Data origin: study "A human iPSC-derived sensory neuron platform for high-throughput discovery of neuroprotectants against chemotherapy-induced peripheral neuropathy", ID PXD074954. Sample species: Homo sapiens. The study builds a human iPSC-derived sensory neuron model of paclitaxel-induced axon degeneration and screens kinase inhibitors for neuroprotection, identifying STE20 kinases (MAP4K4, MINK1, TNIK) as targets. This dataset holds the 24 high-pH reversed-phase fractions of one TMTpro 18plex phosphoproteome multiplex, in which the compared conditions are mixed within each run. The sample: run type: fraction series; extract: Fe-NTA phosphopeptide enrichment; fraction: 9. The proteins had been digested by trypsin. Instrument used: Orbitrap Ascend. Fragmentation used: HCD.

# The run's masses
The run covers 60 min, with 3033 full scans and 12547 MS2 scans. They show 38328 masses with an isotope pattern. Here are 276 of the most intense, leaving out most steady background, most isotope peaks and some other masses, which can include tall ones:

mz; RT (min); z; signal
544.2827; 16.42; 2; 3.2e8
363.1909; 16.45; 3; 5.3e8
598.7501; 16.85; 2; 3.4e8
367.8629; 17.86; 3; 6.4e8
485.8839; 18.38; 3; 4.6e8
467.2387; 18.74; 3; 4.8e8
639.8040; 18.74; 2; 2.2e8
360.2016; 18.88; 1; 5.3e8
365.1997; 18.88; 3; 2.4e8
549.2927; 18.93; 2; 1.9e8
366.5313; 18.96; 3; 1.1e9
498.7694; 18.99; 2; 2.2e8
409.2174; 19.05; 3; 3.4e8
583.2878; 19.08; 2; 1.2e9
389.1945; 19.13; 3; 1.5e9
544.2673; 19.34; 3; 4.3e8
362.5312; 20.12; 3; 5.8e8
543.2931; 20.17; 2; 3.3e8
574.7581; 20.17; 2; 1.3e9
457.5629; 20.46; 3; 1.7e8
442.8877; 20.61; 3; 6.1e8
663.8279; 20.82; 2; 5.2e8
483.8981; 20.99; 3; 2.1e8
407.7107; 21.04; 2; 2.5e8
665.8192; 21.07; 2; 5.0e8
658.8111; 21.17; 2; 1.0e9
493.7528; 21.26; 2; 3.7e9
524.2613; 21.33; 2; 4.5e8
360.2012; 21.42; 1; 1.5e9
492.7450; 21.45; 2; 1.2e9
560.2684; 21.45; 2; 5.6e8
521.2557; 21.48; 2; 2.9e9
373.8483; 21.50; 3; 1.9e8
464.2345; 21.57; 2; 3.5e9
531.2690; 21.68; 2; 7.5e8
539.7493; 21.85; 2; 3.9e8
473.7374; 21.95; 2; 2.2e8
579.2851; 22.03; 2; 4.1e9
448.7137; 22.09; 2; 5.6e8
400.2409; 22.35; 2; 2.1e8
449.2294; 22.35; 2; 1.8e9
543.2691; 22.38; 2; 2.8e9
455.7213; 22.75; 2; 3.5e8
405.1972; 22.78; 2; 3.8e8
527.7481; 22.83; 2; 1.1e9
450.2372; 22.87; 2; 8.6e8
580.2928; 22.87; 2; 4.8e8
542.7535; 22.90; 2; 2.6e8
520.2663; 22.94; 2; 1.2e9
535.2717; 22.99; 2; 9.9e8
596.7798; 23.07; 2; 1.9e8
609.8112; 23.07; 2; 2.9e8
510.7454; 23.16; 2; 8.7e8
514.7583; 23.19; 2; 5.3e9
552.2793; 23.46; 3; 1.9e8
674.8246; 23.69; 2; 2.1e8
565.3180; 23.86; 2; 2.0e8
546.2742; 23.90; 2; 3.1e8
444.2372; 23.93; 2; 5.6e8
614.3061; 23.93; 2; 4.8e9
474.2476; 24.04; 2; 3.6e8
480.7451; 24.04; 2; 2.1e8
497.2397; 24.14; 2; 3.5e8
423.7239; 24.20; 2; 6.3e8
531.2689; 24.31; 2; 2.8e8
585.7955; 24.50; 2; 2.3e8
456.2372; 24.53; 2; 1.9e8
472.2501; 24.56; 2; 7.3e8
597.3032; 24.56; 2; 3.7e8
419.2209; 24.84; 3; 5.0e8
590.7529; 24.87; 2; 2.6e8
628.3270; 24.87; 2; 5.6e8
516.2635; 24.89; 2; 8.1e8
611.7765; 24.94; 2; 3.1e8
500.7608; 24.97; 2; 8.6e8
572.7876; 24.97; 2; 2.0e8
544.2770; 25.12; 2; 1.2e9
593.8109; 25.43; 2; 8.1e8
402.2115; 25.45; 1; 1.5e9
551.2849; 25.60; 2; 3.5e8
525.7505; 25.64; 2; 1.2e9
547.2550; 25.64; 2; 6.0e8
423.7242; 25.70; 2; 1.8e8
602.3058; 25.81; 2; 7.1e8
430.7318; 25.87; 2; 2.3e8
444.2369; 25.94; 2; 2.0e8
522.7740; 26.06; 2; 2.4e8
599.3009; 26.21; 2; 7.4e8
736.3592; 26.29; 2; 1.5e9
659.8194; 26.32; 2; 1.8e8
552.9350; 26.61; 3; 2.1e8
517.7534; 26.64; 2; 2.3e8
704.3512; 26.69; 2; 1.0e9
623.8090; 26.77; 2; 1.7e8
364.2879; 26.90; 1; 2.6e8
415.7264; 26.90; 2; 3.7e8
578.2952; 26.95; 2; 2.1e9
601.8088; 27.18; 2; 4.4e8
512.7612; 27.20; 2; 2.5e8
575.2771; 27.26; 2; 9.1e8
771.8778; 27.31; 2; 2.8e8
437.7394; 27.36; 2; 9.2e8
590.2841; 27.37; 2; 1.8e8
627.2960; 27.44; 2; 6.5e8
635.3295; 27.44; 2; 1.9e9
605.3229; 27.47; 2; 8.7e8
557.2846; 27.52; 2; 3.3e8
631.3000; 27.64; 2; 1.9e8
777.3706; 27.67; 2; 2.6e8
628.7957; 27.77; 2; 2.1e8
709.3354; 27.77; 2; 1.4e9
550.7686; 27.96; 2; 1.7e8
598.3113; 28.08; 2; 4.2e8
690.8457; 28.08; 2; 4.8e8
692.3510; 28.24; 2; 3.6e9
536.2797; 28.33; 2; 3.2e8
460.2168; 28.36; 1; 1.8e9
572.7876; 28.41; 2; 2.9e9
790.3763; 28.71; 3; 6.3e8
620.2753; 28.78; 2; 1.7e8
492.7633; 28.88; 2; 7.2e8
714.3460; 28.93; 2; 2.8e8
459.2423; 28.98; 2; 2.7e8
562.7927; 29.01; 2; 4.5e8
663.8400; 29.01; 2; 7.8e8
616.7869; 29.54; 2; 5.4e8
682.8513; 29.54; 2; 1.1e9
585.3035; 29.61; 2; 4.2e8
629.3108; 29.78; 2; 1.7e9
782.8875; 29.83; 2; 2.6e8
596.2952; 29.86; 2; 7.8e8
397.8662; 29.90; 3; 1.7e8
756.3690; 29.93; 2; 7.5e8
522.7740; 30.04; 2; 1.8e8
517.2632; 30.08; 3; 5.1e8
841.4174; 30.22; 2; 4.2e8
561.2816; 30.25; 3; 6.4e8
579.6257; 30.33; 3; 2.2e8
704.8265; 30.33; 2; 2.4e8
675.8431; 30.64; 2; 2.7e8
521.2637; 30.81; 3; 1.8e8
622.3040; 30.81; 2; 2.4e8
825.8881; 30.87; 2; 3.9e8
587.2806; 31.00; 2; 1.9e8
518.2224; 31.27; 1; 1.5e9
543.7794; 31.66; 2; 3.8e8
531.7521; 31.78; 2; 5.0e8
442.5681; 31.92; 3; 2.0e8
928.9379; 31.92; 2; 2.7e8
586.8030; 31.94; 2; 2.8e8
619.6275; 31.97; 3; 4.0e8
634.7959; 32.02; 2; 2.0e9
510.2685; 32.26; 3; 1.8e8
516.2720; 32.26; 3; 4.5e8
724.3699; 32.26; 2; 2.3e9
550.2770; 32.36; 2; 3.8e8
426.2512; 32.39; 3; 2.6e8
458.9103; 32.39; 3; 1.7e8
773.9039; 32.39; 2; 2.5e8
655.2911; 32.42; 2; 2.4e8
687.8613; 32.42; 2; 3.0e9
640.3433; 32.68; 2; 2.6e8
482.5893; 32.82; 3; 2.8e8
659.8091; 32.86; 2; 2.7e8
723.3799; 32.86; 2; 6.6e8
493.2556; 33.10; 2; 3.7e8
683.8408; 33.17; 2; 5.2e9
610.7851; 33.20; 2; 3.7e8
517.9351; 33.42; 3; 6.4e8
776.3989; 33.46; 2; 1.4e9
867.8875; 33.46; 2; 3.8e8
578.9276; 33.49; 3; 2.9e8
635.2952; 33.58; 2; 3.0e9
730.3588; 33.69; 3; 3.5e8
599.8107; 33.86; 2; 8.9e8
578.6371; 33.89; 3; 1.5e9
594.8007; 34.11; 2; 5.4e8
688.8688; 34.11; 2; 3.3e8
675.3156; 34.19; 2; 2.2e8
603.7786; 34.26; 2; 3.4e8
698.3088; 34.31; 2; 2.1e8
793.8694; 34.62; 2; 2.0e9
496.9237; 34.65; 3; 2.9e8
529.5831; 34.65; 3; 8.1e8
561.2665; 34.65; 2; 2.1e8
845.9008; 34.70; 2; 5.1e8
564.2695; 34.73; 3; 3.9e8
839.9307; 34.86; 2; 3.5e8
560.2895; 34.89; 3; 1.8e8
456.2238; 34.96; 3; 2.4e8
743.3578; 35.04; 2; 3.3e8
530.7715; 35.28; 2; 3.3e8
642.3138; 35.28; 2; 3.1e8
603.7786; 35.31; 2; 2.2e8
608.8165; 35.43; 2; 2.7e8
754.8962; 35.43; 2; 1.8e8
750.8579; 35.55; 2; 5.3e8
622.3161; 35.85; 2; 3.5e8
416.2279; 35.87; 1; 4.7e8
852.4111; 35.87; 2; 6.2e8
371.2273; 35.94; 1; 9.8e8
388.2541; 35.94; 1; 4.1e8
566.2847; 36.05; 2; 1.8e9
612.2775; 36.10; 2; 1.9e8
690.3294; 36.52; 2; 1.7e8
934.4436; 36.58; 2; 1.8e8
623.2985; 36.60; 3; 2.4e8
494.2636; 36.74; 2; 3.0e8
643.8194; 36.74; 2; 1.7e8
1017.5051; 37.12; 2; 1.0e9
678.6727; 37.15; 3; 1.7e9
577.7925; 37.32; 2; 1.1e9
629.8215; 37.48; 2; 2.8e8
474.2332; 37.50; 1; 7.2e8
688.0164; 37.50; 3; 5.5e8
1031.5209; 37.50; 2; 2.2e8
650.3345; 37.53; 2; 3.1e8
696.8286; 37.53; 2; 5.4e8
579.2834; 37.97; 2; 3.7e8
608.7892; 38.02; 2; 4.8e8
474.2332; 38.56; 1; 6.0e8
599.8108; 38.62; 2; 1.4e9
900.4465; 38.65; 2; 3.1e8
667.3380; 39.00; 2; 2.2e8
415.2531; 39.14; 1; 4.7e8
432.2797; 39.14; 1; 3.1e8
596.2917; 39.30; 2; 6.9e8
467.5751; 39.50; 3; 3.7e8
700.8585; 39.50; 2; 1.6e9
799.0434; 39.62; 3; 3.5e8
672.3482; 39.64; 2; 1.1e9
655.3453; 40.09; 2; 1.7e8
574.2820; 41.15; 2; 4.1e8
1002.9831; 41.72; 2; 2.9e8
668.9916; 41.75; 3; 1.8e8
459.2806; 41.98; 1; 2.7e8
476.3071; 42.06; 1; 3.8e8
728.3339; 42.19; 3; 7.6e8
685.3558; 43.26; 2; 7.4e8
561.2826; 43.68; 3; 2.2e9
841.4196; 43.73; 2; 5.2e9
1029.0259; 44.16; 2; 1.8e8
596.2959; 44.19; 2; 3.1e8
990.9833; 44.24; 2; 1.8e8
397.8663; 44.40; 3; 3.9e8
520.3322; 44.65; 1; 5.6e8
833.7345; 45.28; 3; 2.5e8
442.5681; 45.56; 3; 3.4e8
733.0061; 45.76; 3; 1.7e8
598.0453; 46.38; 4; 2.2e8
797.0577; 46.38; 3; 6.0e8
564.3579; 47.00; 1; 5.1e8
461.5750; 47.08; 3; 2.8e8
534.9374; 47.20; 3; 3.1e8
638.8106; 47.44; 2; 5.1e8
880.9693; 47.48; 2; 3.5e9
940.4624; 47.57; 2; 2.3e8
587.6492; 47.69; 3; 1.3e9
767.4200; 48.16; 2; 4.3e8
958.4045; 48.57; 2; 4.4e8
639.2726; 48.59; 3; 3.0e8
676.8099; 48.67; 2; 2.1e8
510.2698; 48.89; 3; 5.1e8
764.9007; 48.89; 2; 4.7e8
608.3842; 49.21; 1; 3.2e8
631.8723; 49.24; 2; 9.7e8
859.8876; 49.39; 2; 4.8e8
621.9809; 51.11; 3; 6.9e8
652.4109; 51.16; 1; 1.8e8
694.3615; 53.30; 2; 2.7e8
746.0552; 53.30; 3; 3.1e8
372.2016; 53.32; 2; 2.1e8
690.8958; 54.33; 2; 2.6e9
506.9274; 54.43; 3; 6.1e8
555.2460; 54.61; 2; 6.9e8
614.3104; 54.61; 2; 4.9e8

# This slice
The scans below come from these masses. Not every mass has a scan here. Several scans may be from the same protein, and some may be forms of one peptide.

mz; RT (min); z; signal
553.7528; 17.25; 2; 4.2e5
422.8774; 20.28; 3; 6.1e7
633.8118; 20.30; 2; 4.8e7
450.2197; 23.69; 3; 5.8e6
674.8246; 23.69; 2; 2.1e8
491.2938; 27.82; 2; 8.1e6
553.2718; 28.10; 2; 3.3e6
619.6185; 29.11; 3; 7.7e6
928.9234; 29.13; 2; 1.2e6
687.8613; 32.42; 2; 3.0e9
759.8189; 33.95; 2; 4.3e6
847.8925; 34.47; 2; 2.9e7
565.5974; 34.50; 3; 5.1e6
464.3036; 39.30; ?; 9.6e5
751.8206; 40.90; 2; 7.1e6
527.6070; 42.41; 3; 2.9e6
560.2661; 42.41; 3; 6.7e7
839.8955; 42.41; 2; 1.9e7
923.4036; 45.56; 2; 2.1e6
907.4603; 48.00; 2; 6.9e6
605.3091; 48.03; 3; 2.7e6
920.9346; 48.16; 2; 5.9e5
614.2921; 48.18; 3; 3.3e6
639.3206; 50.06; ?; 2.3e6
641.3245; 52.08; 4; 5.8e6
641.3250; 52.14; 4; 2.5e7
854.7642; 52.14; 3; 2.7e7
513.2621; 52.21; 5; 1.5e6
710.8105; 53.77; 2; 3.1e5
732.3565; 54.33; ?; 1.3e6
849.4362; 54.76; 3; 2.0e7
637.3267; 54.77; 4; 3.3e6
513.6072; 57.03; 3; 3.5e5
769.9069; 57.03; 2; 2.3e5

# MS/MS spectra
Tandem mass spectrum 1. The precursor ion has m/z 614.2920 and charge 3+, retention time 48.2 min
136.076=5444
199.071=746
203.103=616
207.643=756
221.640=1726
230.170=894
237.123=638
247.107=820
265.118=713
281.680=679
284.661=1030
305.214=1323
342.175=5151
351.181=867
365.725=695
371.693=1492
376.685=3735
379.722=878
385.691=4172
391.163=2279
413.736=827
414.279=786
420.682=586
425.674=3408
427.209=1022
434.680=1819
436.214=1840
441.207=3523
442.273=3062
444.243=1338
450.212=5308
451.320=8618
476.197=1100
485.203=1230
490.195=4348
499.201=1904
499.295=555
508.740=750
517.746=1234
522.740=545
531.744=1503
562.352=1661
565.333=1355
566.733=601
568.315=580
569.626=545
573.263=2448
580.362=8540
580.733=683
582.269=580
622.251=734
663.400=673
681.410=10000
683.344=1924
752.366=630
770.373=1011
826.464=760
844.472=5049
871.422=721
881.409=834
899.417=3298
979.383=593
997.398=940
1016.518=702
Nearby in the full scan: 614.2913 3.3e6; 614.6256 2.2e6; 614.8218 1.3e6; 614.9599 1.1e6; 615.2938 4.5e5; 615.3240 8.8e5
Best match: [+304.2071]-HGS[+79.9663]DSEYTEK[+304.2071]
Confidence: high
Protein: Ephrin type-B receptor 3 (EPHB3, P54753)
Identified fragments:
136.076,immonium Y
221.640,b1^2
237.123,internal YT-28
247.107,internal YT-18
265.118,internal YT
281.680,y2-18^2
284.661,b3-98^2
305.214,whole tag
342.175,b4-98^2
385.691,b5-98^2
391.163,b4^2
413.736,y4-18^2
414.279,a1
425.674,b5-18^2
434.680,b5^2
442.273,b1
450.212,b6-98^2
451.320,y1
490.195,b6-18^2
499.201,b6^2
499.295,b2
531.744,b7-98^2
562.352,y2-18
568.315,b3-98
580.362,y2
580.733,b7^2
582.269,b8-98^2
622.251,b8-18^2
663.400,y3-18
681.410,y3
683.344,b4-98
770.373,b5-98
826.464,y4-18
844.472,y4
899.417,b6-98
979.383,b6-18
997.398,b6

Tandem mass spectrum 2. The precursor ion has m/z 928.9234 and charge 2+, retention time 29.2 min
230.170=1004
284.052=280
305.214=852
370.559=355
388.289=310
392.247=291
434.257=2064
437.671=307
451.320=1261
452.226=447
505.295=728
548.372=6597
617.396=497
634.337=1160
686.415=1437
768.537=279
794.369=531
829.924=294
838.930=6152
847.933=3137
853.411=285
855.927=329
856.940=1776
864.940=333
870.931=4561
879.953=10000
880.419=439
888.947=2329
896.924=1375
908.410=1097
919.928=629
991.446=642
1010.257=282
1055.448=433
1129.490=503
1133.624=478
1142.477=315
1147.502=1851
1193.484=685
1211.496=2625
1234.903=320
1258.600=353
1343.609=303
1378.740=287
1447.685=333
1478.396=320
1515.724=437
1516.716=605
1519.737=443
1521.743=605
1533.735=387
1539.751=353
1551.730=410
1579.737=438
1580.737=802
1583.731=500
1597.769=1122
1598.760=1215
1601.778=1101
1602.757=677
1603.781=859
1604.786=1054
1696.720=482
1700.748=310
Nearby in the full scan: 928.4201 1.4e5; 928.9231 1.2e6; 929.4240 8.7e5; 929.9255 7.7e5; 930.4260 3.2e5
Best match: [+304.2071]-EAEC[+57.0215]NM[+15.9949]SS[+79.9663]PK[+304.2071]
Confidence: high
Protein: Janus kinase and microtubule-interacting protein 2 (JAKMIP2, Q96AA8)
Identified fragments:
305.214,whole tag
434.257,b1
451.320,y1
505.295,b2
548.372,y2
617.396,y3-98
634.337,b3
794.369,b4
880.419,a5
896.924,precursor-64^2
908.410,b5
991.446,b6-64
1055.448,b6
1142.477,b7
1211.496,b8-98

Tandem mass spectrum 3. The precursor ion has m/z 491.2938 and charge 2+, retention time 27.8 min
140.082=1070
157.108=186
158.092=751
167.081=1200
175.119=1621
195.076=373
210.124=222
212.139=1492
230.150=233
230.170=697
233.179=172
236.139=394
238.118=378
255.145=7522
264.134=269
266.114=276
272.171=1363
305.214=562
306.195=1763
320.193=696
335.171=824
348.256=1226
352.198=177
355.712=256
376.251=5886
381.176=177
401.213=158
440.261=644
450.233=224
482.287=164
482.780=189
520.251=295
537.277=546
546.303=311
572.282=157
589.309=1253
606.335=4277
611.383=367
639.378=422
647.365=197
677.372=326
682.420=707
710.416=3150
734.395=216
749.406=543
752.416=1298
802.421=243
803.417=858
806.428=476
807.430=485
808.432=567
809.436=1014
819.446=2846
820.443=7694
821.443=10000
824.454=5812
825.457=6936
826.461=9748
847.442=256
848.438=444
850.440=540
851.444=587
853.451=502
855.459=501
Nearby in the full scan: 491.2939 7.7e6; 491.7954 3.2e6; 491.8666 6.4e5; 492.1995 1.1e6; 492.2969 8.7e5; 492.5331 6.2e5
Best match: [+304.2071]-AS[-18.0106]PAPPR
Confidence: fairly high
Protein: G protein-regulated inducer of neurite outgrowth 1 (GPRIN1, Q7Z2K8)
Identified fragments:
157.108,y1-18
158.092,y1-17
175.119,y1
238.118,internal S[-18.0106]PA
255.145,y2-17
272.171,y2
305.214,whole tag
335.171,internal S[-18.0106]PAP
348.256,a1
352.198,y3-17
376.251,b1
440.261,y4
482.287,precursor-18^2
482.780,precursor-17^2
589.309,y6-17
606.335,y6
682.420,a5
710.416,b5

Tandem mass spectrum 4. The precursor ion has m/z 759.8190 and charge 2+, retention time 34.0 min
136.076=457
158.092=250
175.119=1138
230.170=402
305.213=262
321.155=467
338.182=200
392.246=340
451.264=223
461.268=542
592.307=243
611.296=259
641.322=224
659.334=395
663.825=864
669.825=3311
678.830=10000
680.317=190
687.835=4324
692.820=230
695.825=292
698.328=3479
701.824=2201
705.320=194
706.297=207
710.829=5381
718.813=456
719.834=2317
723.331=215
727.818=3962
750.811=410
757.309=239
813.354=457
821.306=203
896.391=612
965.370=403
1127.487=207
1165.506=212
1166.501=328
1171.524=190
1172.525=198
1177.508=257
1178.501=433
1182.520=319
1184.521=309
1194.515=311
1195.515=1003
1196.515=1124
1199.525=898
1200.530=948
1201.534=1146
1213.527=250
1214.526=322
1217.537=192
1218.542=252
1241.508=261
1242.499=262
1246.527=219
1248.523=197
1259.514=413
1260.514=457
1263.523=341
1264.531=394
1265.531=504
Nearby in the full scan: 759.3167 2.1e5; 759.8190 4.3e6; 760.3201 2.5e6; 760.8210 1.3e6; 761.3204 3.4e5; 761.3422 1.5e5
Best match: [+304.2071]-SS[+79.9663]M[+15.9949]DSC[+57.0215]LYR
Confidence: fairly high
Protein: Protein TANC2 (TANC2, Q9HCD6)
Identified fragments:
136.076,immonium Y
158.092,y1-17
175.119,y1
305.213,whole tag
321.155,y2-17
338.182,y2
392.246,b1
451.264,y3
461.268,b2-98
611.296,y4
680.317,y5-18
698.328,y5
710.829,precursor-98^2
723.331,b4-98
727.818,precursor-64^2
750.811,precursor-18^2
757.309,b4-64
813.354,y6
821.306,b4
896.391,y7-64
1246.527,b8-98

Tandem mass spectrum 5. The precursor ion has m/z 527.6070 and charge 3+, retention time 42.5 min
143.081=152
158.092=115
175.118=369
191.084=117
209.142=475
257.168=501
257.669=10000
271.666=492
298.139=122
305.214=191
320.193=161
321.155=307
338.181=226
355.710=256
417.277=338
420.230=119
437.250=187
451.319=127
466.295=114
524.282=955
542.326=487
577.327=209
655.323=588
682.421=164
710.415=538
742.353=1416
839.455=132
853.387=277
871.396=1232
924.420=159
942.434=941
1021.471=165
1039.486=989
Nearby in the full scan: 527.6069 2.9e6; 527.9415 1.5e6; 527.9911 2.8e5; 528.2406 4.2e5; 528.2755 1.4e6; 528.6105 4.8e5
Best match: [+304.2071]-AS[-18.0106]PPAESMSVYR
Confidence: fairly high
Protein: Protein TANC2 (TANC2, Q9HCD6)
Identified fragments:
158.092,y1-17
175.118,y1
298.139,internal PAE
305.214,whole tag
321.155,y2-17
338.181,y2
417.277,a2
437.250,y3
524.282,y4
542.326,b3
655.323,y5
682.421,a5
710.415,b5
742.353,y6
839.455,b6
853.387,y7-18
871.396,y7
924.420,y8-18
942.434,y8
1021.471,y9-18
1039.486,y9

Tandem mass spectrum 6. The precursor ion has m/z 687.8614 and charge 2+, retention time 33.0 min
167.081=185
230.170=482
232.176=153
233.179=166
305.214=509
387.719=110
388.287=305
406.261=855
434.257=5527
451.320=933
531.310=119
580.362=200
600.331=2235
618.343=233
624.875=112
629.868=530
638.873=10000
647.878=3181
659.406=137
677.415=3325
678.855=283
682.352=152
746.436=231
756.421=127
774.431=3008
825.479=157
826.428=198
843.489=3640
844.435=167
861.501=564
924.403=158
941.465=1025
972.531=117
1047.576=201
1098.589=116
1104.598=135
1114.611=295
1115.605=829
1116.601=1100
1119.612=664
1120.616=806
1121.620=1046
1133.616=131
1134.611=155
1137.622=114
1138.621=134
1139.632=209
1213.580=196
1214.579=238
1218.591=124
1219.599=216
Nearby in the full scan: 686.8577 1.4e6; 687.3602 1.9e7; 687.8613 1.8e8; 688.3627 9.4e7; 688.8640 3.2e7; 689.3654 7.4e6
Best match: no confident match

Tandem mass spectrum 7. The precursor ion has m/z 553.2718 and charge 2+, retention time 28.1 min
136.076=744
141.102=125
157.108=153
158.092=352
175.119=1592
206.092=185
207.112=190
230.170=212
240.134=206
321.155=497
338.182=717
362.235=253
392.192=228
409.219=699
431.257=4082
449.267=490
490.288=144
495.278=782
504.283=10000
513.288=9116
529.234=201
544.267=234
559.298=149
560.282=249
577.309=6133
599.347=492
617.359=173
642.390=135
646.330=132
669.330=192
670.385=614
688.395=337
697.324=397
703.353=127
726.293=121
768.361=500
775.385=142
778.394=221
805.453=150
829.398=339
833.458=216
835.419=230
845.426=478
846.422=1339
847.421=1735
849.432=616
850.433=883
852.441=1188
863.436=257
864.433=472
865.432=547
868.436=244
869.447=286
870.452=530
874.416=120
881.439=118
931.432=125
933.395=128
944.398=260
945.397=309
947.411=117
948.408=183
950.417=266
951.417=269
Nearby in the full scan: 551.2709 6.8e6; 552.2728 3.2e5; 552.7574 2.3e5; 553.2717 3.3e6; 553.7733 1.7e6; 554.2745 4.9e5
Best match: [+304.2071]-GS[+79.9663]PAAYR
Confidence: high
Protein: Spermatogenesis-associated protein 2-like protein (SPATA2L, Q8IUW3)
Identified fragments:
136.076,immonium Y
157.108,y1-18
158.092,y1-17
175.119,y1
240.134,internal PAA
321.155,y2-17
338.182,y2
362.235,b1
392.192,y3-17
409.219,y3
431.257,b2-98
504.283,precursor-98^2
529.234,b2
544.267,precursor-18^2
560.282,y5-17
577.309,y5
599.347,b4-98
646.330,y6-98
669.330,a4
670.385,b5-98
697.324,b4
726.293,y6-18
768.361,b5
931.432,b6

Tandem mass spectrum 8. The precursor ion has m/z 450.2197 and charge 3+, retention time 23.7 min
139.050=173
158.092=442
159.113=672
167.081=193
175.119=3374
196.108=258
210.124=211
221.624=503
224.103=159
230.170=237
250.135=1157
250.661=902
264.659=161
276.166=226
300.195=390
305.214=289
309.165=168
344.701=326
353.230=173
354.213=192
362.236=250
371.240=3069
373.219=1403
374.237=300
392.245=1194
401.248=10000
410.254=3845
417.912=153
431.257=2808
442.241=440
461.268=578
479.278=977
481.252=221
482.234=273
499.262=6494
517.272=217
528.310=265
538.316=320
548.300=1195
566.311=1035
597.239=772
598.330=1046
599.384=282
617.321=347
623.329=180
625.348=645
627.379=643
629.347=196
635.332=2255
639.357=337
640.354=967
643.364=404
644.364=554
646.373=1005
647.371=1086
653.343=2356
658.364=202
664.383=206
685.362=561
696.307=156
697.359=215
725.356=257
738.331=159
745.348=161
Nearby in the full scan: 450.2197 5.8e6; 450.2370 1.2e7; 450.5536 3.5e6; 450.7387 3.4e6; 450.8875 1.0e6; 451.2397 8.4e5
Best match: [+304.2071]-SSSSVGS[+79.9663]PTR
Confidence: high
Protein: Protein TANC2 (TANC2, Q9HCD6)
Identified fragments:
158.092,y1-17
175.119,y1
221.624,y4-98^2
250.135,y5-98^2
276.166,y2
305.214,whole tag
373.219,y3
392.245,b1
442.241,y4-98
461.268,b2-18
479.278,b2
499.262,y5-98
538.316,a3
548.300,b3-18
566.311,b3
597.239,y5
598.330,y6-98
625.348,a4
635.332,b4-18
653.343,b4
685.362,y7-98
696.307,y6

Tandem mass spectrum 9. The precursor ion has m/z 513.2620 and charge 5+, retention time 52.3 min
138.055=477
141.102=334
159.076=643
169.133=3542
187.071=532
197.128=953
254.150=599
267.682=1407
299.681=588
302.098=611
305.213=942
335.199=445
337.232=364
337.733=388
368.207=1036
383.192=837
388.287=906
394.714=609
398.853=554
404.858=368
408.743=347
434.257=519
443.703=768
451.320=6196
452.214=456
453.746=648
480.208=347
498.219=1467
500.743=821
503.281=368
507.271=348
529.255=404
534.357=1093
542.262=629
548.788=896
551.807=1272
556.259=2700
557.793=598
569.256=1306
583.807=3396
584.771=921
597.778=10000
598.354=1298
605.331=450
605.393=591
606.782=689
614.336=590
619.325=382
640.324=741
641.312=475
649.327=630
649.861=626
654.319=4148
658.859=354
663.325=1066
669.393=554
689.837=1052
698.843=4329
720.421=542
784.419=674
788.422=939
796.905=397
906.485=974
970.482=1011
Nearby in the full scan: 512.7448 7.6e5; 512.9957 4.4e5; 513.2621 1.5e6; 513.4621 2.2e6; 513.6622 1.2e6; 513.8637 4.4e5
Best match: [+304.2071]-EERS[+79.9663]PQTLAPVGEDAM[+15.9949]K[+304.2071]
Confidence: high
Protein: Symplekin (SYMPK, Q92797)
Identified fragments:
159.076,internal GE-28
169.133,internal PV-28
187.071,internal GE
197.128,internal PV
254.150,internal PVG
267.682,y2-64^2
299.681,y2^2
302.098,internal GED
305.213,whole tag
335.199,y3^2
383.192,internal PVGE
394.714,b4-98^2
434.257,b1
443.703,b4^2
451.320,y1
498.219,internal PVGED
507.271,b6-98^2
534.357,y2-64
551.807,y8-64^2
556.259,b6^2
557.793,b7-98^2
569.256,internal PVGEDA
583.807,y8^2
597.778,b7-18^2
598.354,y2
605.393,y3-64
606.782,b7^2
614.336,b8-98^2
619.325,y9^2
649.861,b9-98^2
654.319,b8-18^2
663.325,b8^2
669.393,y3
689.837,b9-18^2
698.843,b9^2
720.421,y4-64
784.419,y4
788.422,b4-98
796.905,b11^2
906.485,y6-64
970.482,y6

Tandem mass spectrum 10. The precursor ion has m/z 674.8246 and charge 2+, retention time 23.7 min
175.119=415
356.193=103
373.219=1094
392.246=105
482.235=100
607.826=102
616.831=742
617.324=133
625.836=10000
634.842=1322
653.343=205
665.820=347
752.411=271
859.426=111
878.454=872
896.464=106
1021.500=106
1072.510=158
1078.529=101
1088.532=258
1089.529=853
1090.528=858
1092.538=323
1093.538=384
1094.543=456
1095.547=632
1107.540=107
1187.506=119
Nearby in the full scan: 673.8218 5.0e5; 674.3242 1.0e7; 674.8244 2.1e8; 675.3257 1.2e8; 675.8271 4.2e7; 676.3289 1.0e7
Same neutral mass as scan 8, in a different charge state and at about the same time. The peaks in common include scan 8's b1, b4, y1 and y3.
Best match: [+304.2071]-SSSSVGS[+79.9663]PTR
Confidence: high
Protein: Protein TANC2 (TANC2, Q9HCD6)
Identified fragments:
175.119,y1
356.193,y3-17
373.219,y3
392.246,b1
625.836,precursor-98^2
653.343,b4
665.820,precursor-18^2
752.411,b5
859.426,y9-98
878.454,b7-98

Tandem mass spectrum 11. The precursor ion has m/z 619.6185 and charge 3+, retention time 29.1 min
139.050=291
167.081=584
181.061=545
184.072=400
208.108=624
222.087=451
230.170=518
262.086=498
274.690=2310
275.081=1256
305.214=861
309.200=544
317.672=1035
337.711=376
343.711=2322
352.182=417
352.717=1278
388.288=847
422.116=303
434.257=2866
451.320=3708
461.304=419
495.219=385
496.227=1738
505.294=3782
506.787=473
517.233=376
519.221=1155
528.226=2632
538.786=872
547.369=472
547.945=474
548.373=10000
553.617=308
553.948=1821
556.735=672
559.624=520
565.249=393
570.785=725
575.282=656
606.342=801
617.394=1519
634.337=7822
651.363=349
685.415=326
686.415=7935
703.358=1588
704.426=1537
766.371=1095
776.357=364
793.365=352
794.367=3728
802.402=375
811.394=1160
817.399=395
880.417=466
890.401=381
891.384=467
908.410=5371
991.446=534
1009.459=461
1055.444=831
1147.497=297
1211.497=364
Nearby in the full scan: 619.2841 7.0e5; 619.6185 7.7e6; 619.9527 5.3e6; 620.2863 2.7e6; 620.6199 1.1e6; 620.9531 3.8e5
Same neutral mass as scan 2, in a different charge state and at about the same time. Shared peaks include that scan's b1, b2, b3, b4, b5, b6, y1 and y2.
Best match: [+304.2071]-EAEC[+57.0215]NM[+15.9949]SS[+79.9663]PK[+304.2071]
Confidence: high
Protein: Janus kinase and microtubule-interacting protein 2 (JAKMIP2, Q96AA8)
Identified fragments:
262.086,internal NM[+15.9949]
274.690,y2^2
275.081,internal C[+57.0215]N
305.214,whole tag
309.200,y3-98^2
352.717,y4-98^2
422.116,internal C[+57.0215]NM[+15.9949]
434.257,b1
451.320,y1
505.294,b2
548.373,y2
606.342,a3
617.394,y3-98
634.337,b3
704.426,y4-98
766.371,a4
776.357,b4-18
794.367,b4
802.402,y4
880.417,a5
890.401,b5-18
891.384,b5-17
908.410,b5
991.446,b6-64
1055.444,b6
1211.497,b8-98

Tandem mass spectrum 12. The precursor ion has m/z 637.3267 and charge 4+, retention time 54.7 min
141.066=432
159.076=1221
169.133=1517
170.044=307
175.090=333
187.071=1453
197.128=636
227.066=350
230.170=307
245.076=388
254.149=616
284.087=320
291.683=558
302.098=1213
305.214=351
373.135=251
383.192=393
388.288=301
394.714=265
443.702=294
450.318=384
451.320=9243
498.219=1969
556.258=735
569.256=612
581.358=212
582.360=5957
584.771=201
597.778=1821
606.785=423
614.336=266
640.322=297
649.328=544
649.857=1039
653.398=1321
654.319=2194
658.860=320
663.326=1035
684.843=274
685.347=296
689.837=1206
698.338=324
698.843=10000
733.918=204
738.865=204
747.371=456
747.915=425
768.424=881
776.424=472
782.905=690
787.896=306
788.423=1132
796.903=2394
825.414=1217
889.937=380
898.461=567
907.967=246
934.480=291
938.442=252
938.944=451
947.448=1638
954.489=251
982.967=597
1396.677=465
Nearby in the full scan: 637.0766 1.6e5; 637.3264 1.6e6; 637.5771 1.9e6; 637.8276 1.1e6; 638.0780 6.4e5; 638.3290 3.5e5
Against scan 9, the neutral mass is about 16.00 Da lighter. Recurring here: scan 9's b4^2, b6^2, b7^2, b8^2, b9^2, b11^2 and y1. Shifted by that mass, divided by the ion's charge: scan 9's y2 to 582.360, y2^2 to 291.683, y3 to 653.398, y4 to 768.424, y6 to 954.489.
Best match: [+304.2071]-EERS[+79.9663]PQTLAPVGEDAMK[+304.2071]
Confidence: high
Protein: Symplekin (SYMPK, Q92797)
Identified fragments:
159.076,internal GE-28
169.133,internal PV-28
187.071,internal GE
197.128,internal PV
227.066,internal ED-18
245.076,internal ED
254.149,internal PVG
284.087,internal GED-18
291.683,y2^2
302.098,internal GED
305.214,whole tag
373.135,internal GEDA
383.192,internal PVGE
394.714,b4-98^2
443.702,b4^2
451.320,y1
498.219,internal PVGED
556.258,b6^2
569.256,internal PVGEDA
582.360,y2
597.778,b7-18^2
606.785,b7^2
614.336,b8-98^2
649.857,b9-98^2
653.398,y3
654.319,b8-18^2
658.860,y10-18^2
663.326,b8^2
689.837,b9-18^2
698.843,b9^2
747.371,b10^2
747.915,b11-98^2
768.424,y4
776.424,b12-98^2
787.896,b11-18^2
788.423,b4-98
796.903,b11^2
825.414,b12^2
889.937,b13^2
898.461,b14-98^2
938.442,b14-18^2
938.944,b14-17^2
947.448,b14^2
954.489,y6
982.967,b15^2
1396.677,b9

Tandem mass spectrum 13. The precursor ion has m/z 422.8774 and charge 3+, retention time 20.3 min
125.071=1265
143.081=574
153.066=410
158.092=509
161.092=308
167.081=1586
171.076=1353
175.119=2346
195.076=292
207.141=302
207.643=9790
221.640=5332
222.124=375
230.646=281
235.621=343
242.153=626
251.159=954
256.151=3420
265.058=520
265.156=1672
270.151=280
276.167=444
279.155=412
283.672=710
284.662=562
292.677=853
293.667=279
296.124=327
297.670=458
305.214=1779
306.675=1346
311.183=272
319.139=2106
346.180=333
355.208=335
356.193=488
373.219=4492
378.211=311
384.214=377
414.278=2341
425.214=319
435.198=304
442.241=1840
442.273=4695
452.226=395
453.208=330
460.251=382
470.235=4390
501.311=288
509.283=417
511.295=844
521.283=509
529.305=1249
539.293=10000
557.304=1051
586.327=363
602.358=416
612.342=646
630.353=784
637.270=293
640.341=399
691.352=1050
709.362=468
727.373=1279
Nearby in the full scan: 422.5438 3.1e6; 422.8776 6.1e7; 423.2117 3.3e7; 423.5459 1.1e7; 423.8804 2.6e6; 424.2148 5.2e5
Best match: [+304.2071]-HSTPS[+79.9663]PTR
Confidence: high
Protein: E3 SUMO-protein ligase RanBP2 (RANBP2, P49792)
Identified fragments:
158.092,y1-17
175.119,y1
221.640,b1^2
256.151,b2-18^2
265.058,internal PS[+79.9663]
265.156,b2^2
270.151,y5-98^2
276.167,y2
305.214,whole tag
306.675,b3-18^2
319.139,y5^2
355.208,y3-18
356.193,y3-17
373.219,y3
414.278,a1
442.241,y4-98
442.273,b1
501.311,a2
511.295,b2-18
529.305,b2
539.293,y5-98
602.358,a3
612.342,b3-18
630.353,b3
637.270,y5
640.341,y6-98
727.373,y7-98

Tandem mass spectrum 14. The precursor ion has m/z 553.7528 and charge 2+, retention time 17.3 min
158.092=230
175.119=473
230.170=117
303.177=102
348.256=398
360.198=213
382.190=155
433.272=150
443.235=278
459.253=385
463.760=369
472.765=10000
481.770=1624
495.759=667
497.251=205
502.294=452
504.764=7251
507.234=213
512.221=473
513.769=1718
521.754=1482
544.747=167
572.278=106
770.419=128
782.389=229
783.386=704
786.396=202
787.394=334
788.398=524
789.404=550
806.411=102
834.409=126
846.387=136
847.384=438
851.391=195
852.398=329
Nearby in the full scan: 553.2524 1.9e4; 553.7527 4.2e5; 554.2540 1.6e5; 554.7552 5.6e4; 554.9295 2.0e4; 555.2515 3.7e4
Best match: [+304.2071]-QS[+79.9663]M[+15.9949]GGAR
Confidence: high
Protein: Protein TANC2 (TANC2, Q9HCD6)
Identified fragments:
158.092,y1-17
175.119,y1
303.177,y3
360.198,y4
433.272,b1
443.235,y5-64
502.294,b2-98
504.764,precursor-98^2
507.234,y5
521.754,precursor-64^2
544.747,precursor-18^2
572.278,a2
834.409,b6-98

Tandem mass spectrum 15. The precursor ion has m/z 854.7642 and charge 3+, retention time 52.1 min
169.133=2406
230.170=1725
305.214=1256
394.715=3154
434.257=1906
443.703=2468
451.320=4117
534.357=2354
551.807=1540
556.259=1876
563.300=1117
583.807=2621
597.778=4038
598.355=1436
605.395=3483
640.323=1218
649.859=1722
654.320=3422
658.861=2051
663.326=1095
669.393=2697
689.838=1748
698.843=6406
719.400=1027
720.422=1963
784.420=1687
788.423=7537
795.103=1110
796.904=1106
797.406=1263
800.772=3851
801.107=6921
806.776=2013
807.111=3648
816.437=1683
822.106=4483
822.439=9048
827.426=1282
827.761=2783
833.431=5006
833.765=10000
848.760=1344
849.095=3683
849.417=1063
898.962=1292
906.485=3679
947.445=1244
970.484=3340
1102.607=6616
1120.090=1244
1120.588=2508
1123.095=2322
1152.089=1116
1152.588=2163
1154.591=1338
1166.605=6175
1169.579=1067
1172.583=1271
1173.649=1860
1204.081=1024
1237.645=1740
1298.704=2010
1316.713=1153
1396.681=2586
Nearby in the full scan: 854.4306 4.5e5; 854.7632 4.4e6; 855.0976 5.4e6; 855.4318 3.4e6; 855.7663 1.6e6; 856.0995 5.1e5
The same neutral mass as scan 9, at another charge and at about the same time. Recurring here: scan 9's b9^2, b11^2, y1, y2, y3, y4, y6 and y8^2.
Best match: [+304.2071]-EERS[+79.9663]PQTLAPVGEDAM[+15.9949]K[+304.2071]
Confidence: high
Protein: Symplekin (SYMPK, Q92797)
Identified fragments:
305.214,whole tag
394.715,b4-98^2
434.257,b1
443.703,b4^2
451.320,y1
534.357,y2-64
551.807,y8-64^2
556.259,b6^2
563.300,b2
583.807,y8^2
597.778,b7-18^2
598.355,y2
605.395,y3-64
649.859,b9-98^2
654.320,b8-18^2
663.326,b8^2
669.393,y3
689.838,b9-18^2
698.843,b9^2
719.400,b3
720.422,y4-64
784.420,y4
788.423,b4-98
796.904,b11^2
797.406,b11^2+i
822.106,precursor-98^3
822.439,precursor-98^3+i
833.431,precursor-64^3
833.765,precursor-64^3+i
848.760,precursor-18^3
849.095,precursor-17^3
906.485,y6-64
947.445,b14^2
970.484,y6
1102.607,y8-64
1166.605,y8
1173.649,y9-64
1237.645,y9
1298.704,b9-98
1396.681,b9

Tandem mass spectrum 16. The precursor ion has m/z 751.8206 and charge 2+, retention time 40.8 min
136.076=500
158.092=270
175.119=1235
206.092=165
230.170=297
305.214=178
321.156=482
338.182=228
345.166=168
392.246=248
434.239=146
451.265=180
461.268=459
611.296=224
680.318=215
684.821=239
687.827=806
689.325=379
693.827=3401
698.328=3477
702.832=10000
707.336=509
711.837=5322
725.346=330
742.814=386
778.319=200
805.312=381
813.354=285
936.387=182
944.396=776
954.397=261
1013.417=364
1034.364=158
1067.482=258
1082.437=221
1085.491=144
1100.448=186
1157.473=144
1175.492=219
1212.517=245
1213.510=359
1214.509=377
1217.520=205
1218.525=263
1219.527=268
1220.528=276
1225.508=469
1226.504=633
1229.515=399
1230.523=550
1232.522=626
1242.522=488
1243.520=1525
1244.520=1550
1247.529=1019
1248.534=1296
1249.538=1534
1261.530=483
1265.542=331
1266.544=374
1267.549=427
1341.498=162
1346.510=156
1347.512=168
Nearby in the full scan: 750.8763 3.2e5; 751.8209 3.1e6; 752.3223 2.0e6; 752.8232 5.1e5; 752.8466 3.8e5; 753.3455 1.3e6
Against scan 4, this peptide measures about 16.00 Da lighter. The peaks in common include scan 4's b1, y1, y2, y3, y4, y5 and y6. Shifted by that mass: scan 4's b4 to 805.312.
Best match: [+304.2071]-SS[+79.9663]MDSC[+57.0215]LYR
Confidence: high
Protein: Protein TANC2 (TANC2, Q9HCD6)
Identified fragments:
136.076,immonium Y
158.092,y1-17
175.119,y1
305.214,whole tag
321.156,y2-17
338.182,y2
392.246,b1
434.239,y3-17
451.265,y3
461.268,b2-98
611.296,y4
680.318,y5-18
698.328,y5
702.832,precursor-98^2
707.336,b4-98
742.814,precursor-18^2
805.312,b4
813.354,y6
944.396,y7
954.397,b6-98
1013.417,y8-98
1034.364,b6-18
1067.482,b7-98

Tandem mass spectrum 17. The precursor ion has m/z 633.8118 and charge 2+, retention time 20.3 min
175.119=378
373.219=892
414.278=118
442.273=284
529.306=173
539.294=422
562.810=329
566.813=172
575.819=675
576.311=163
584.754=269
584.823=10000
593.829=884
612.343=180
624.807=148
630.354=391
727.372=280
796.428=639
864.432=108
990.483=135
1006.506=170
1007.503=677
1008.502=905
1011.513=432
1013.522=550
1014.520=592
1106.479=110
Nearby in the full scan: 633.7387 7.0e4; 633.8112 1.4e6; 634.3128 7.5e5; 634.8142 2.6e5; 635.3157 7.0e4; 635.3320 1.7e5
Same neutral mass as scan 13, in a different charge state and at about the same time. The peaks in common include scan 13's b1, b2, b3, y1 and y3.
Best match: [+304.2071]-HSTPS[+79.9663]PTR
Confidence: high
Protein: E3 SUMO-protein ligase RanBP2 (RANBP2, P49792)
Identified fragments:
175.119,y1
373.219,y3
414.278,a1
442.273,b1
529.306,b2
539.294,y5-98
584.823,precursor-98^2
612.343,b3-18
624.807,precursor-18^2
630.354,b3
727.372,y7-98
796.428,b5-98

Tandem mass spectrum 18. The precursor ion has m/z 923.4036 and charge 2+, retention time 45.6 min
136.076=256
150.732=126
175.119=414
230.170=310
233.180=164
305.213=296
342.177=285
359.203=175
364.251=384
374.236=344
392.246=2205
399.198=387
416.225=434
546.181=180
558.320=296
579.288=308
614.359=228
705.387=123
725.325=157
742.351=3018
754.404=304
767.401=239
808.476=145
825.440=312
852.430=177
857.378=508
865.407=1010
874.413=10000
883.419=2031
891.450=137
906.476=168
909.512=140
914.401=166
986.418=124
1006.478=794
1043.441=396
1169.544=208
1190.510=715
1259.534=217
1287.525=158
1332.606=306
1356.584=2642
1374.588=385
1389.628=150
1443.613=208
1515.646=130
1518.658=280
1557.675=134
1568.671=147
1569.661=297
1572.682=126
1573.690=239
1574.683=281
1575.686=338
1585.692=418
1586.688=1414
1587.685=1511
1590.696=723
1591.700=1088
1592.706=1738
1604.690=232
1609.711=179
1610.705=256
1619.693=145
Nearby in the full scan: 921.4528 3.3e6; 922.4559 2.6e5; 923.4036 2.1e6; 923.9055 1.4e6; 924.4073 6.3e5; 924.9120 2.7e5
Best match: [+304.2071]-SPS[+79.9663]FGEDYYGPSR
Confidence: fairly high
Next best: [+304.2071]-S[+79.9663]PSFGEDYYGPSR - very low
Too few site-determining ions to place the modification firmly.
Protein: Dual specificity protein kinase CLK3 (CLK3, P49761)
Identified fragments (best match):
136.076,immonium Y
175.119,y1
305.213,whole tag
342.177,y3-17
359.203,y3
364.251,a1
392.246,b1
399.198,y4-17
416.225,y4
558.320,b3-98
579.288,y5
705.387,b4-98
725.325,y6-17
742.351,y6
857.378,y7
874.413,precursor-98^2
891.450,b6-98
914.401,precursor-18^2
986.418,y8
1006.478,b7-98
1043.441,y9
1169.544,b8-98
1190.510,y10
1259.534,y11-98
1332.606,b9-98
1356.584,y12-98
1389.628,b10-98

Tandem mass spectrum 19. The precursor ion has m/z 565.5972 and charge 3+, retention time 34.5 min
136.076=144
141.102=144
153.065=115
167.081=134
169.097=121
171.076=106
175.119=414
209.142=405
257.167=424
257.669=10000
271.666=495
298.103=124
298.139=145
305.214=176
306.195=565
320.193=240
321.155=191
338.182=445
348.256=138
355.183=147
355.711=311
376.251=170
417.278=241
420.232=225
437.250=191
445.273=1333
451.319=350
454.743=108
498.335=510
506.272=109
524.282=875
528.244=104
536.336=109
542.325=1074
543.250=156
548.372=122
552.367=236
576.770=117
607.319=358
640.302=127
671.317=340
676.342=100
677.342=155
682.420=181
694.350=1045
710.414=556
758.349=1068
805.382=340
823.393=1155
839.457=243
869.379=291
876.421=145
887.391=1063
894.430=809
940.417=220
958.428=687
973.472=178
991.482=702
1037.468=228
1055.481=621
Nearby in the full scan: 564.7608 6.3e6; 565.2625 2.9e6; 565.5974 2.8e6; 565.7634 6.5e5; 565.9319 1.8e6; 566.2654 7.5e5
Against scan 5, this peptide measures about 113.97 Da heavier. The peaks in common include scan 5's y1, y2, y3 and y4.
Best match: [+304.2071]-AS[+79.9663]PPAESM[+15.9949]SVYR
Confidence: high
Protein: Protein TANC2 (TANC2, Q9HCD6)
Identified fragments:
136.076,immonium Y
175.119,y1
298.139,internal PAE
305.214,whole tag
321.155,y2-17
338.182,y2
348.256,a1
376.251,b1
437.250,y3
445.273,b2-98
506.272,y4-18
524.282,y4
528.244,y9^2
542.325,b3-98
543.250,b2
576.770,y10^2
607.319,y5-64
640.302,b3
671.317,y5
694.350,y6-64
710.414,b5-98
758.349,y6
823.393,y7-64
839.457,b6-98
869.379,y7-18
887.391,y7
894.430,y8-64
940.417,y8-18
958.428,y8
991.482,y9-64
1037.468,y9-18
1055.481,y9

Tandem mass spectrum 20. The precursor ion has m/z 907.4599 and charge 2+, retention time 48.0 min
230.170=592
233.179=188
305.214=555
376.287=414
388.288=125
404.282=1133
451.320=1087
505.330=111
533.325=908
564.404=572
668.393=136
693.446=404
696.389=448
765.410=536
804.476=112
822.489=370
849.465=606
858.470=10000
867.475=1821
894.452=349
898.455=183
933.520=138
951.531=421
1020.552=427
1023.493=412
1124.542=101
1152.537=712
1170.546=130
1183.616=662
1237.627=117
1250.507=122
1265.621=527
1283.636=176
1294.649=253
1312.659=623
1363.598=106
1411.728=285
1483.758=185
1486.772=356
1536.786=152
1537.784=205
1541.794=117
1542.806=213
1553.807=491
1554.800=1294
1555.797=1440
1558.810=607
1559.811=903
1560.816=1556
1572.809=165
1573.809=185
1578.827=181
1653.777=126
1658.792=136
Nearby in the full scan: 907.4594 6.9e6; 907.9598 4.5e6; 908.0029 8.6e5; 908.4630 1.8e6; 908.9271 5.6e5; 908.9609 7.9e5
Best match: [+304.2071]-VEYS[+79.9663]EEELK[+304.2071]
Confidence: high
Protein: X-ray repair cross-complementing protein 6 (XRCC6, P12956)
Identified fragments:
305.214,whole tag
376.287,a1
404.282,b1
451.320,y1
505.330,a2
533.325,b2
564.404,y2
668.393,a3
693.446,y3
696.389,b3
765.410,b4-98
804.476,y4-18
822.489,y4
858.470,precursor-98^2
894.452,b5-98
898.455,precursor-18^2
933.520,y5-18
951.531,y5
1020.552,y6-98
1023.493,b6-98
1152.537,b7-98
1183.616,y7-98
1250.507,b7
1265.621,b8-98
1312.659,y8-98
1363.598,b8

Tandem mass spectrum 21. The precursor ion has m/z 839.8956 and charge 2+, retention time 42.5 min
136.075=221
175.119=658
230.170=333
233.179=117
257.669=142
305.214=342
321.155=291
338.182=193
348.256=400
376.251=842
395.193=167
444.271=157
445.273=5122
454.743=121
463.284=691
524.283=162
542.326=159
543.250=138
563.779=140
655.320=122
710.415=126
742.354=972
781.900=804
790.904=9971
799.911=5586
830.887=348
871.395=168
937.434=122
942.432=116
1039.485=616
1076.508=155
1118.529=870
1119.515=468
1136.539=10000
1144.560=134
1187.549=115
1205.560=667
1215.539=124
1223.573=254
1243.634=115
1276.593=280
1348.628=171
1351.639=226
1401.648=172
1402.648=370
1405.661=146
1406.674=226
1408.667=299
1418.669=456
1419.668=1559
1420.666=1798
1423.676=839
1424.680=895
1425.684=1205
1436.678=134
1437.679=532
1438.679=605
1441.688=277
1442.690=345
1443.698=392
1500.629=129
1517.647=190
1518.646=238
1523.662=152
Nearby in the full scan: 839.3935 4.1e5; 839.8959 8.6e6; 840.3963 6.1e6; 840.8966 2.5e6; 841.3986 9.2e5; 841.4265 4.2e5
Compared with scan 19, this peptide measures about 15.99 Da lighter. The peaks in common include scan 19's b1, b2, y1, y2 and y4. Moved by the same mass: that scan's y5 to 655.320, y6 to 742.354, y7 to 871.395, y8 to 942.432, y9 to 1039.485.
Best match: [+304.2071]-AS[+79.9663]PPAESMSVYR
Confidence: high
Protein: Protein TANC2 (TANC2, Q9HCD6)
Identified fragments:
136.075,immonium Y
175.119,y1
305.214,whole tag
321.155,y2-17
338.182,y2
348.256,a1
376.251,b1
395.193,internal PPAE
445.273,b2-98
524.283,y4
542.326,b3-98
543.250,b2
655.320,y5
710.415,b5-98
742.354,y6
790.904,precursor-98^2
830.887,precursor-18^2
871.395,y7
937.434,b6
942.432,y8
1039.485,y9
1118.529,y10-18
1119.515,y10-17
1136.539,y10
1144.560,b9-98
1205.560,y11-98
1243.634,b10-98

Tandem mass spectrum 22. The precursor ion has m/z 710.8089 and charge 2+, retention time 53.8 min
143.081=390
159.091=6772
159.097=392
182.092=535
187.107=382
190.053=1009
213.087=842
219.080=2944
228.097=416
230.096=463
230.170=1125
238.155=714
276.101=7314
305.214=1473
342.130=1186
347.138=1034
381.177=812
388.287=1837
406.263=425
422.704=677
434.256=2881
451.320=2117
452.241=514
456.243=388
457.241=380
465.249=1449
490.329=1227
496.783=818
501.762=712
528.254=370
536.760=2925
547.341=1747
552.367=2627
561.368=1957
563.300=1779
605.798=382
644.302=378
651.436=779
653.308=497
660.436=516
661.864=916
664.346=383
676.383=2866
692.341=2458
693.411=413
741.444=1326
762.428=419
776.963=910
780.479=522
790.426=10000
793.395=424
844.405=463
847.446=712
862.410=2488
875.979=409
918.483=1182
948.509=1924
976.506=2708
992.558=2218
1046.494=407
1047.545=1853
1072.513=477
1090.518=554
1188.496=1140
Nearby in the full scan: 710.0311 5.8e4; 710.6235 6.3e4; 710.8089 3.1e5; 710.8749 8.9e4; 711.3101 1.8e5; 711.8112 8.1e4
Best match: [+304.2071]-ELENWAGS[+79.9663]M
Confidence: high
Protein: Charged multivesicular body protein 4b (CHMP4B, Q9H444)
Identified fragments:
159.091,immonium W
219.080,y2-98
276.101,y3-98
305.214,whole tag
347.138,y4-98
406.263,a1
434.256,b1
547.341,b2
676.383,b3
762.428,a4
790.426,b4
948.509,a5
976.506,b5
1047.545,b6

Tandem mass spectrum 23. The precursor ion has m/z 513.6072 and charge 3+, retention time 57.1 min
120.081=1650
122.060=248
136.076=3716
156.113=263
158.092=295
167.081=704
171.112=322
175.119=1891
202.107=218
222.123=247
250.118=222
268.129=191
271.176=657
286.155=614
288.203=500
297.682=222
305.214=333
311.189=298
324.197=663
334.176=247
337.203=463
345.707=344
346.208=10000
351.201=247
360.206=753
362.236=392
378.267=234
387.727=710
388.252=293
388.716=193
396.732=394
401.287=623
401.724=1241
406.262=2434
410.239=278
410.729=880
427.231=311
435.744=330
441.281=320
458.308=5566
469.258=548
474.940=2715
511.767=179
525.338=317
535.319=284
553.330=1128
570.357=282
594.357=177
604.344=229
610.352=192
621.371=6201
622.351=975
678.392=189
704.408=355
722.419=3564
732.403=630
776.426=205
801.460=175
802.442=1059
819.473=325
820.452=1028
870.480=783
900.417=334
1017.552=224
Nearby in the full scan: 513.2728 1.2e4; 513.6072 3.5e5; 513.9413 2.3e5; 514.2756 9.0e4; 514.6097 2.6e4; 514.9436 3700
Best match: [+304.2071]-TFS[+79.9663]PTYGLLR
Confidence: fairly high
Protein: Synemin (SYNM, O15061)
Identified fragments:
120.081,immonium F
136.076,immonium Y
158.092,y1-17
171.112,internal GL
175.119,y1
271.176,y2-17
288.203,y2
305.214,whole tag
311.189,y5^2
334.176,internal YGL
378.267,a1
401.287,y3
401.724,y7-17^2
406.262,b1
410.239,y7^2
441.281,y4-17
458.308,y4
525.338,a2
535.319,b2-18
553.330,b2
604.344,y5-17
621.371,y5
622.351,b3-98
704.408,y6-18
722.419,y6
801.460,y7-18
802.442,y7-17
819.473,y7
820.452,b5-98
900.417,b5-18

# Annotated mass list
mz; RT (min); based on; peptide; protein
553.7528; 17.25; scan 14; [+304.2071]-QS[+79.9663]M[+15.9949]GGAR; TANC2
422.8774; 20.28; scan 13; [+304.2071]-HSTPS[+79.9663]PTR; RANBP2
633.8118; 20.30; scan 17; [+304.2071]-HSTPS[+79.9663]PTR; RANBP2
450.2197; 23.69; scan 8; [+304.2071]-SSSSVGS[+79.9663]PTR; TANC2
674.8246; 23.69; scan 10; [+304.2071]-SSSSVGS[+79.9663]PTR; TANC2
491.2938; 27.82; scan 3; [+304.2071]-AS[-18.0106]PAPPR; GPRIN1
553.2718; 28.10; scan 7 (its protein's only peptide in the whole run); [+304.2071]-GS[+79.9663]PAAYR; SPATA2L (rests on one peptide)
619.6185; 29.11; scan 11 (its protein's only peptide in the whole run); [+304.2071]-EAEC[+57.0215]NM[+15.9949]SS[+79.9663]PK[+304.2071]; JAKMIP2 (rests on one peptide)
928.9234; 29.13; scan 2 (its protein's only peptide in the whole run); [+304.2071]-EAEC[+57.0215]NM[+15.9949]SS[+79.9663]PK[+304.2071]; JAKMIP2 (rests on one peptide)
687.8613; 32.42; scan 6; no label; -
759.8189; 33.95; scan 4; [+304.2071]-SS[+79.9663]M[+15.9949]DSC[+57.0215]LYR; TANC2
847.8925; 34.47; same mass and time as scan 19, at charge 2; [+304.2071]-AS[+79.9663]PPAESM[+15.9949]SVYR; TANC2
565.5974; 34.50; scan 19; [+304.2071]-AS[+79.9663]PPAESM[+15.9949]SVYR; TANC2
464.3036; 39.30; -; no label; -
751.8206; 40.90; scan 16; [+304.2071]-SS[+79.9663]MDSC[+57.0215]LYR; TANC2
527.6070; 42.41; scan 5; [+304.2071]-AS[-18.0106]PPAESMSVYR; TANC2
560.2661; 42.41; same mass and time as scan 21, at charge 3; [+304.2071]-AS[+79.9663]PPAESMSVYR; TANC2
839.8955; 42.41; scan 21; [+304.2071]-AS[+79.9663]PPAESMSVYR; TANC2
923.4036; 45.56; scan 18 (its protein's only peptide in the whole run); [+304.2071]-SPS[+79.9663]FGEDYYGPSR (site uncertain); CLK3 (rests on one peptide)
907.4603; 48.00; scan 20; [+304.2071]-VEYS[+79.9663]EEELK[+304.2071]; XRCC6
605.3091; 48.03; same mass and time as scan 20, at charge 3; [+304.2071]-VEYS[+79.9663]EEELK[+304.2071]; XRCC6
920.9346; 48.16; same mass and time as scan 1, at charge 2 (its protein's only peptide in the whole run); [+304.2071]-HGS[+79.9663]DSEYTEK[+304.2071]; EPHB3 (rests on one peptide)
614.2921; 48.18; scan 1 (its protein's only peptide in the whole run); [+304.2071]-HGS[+79.9663]DSEYTEK[+304.2071]; EPHB3 (rests on one peptide)
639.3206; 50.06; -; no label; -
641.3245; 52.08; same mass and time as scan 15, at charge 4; [+304.2071]-EERS[+79.9663]PQTLAPVGEDAM[+15.9949]K[+304.2071]; SYMPK
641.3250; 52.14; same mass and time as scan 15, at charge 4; [+304.2071]-EERS[+79.9663]PQTLAPVGEDAM[+15.9949]K[+304.2071]; SYMPK
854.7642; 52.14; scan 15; [+304.2071]-EERS[+79.9663]PQTLAPVGEDAM[+15.9949]K[+304.2071]; SYMPK
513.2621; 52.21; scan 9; [+304.2071]-EERS[+79.9663]PQTLAPVGEDAM[+15.9949]K[+304.2071]; SYMPK
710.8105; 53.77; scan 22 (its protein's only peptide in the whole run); [+304.2071]-ELENWAGS[+79.9663]M; CHMP4B (rests on one peptide)
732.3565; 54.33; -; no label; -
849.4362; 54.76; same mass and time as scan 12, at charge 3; [+304.2071]-EERS[+79.9663]PQTLAPVGEDAMK[+304.2071]; SYMPK
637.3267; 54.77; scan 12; [+304.2071]-EERS[+79.9663]PQTLAPVGEDAMK[+304.2071]; SYMPK
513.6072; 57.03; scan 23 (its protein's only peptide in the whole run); [+304.2071]-TFS[+79.9663]PTYGLLR; SYNM (rests on one peptide)
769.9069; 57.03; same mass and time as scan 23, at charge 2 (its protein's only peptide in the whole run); [+304.2071]-TFS[+79.9663]PTYGLLR; SYNM (rests on one peptide)

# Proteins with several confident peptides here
- Scans 4, 5, 8, 10, 14, 16, 19 and 21: 4 peptides of Protein TANC2 (TANC2, Q9HCD6). These scans cover residues 219-227, 300-306, 1470-1479 and 1544-1555 of its 1990 residues.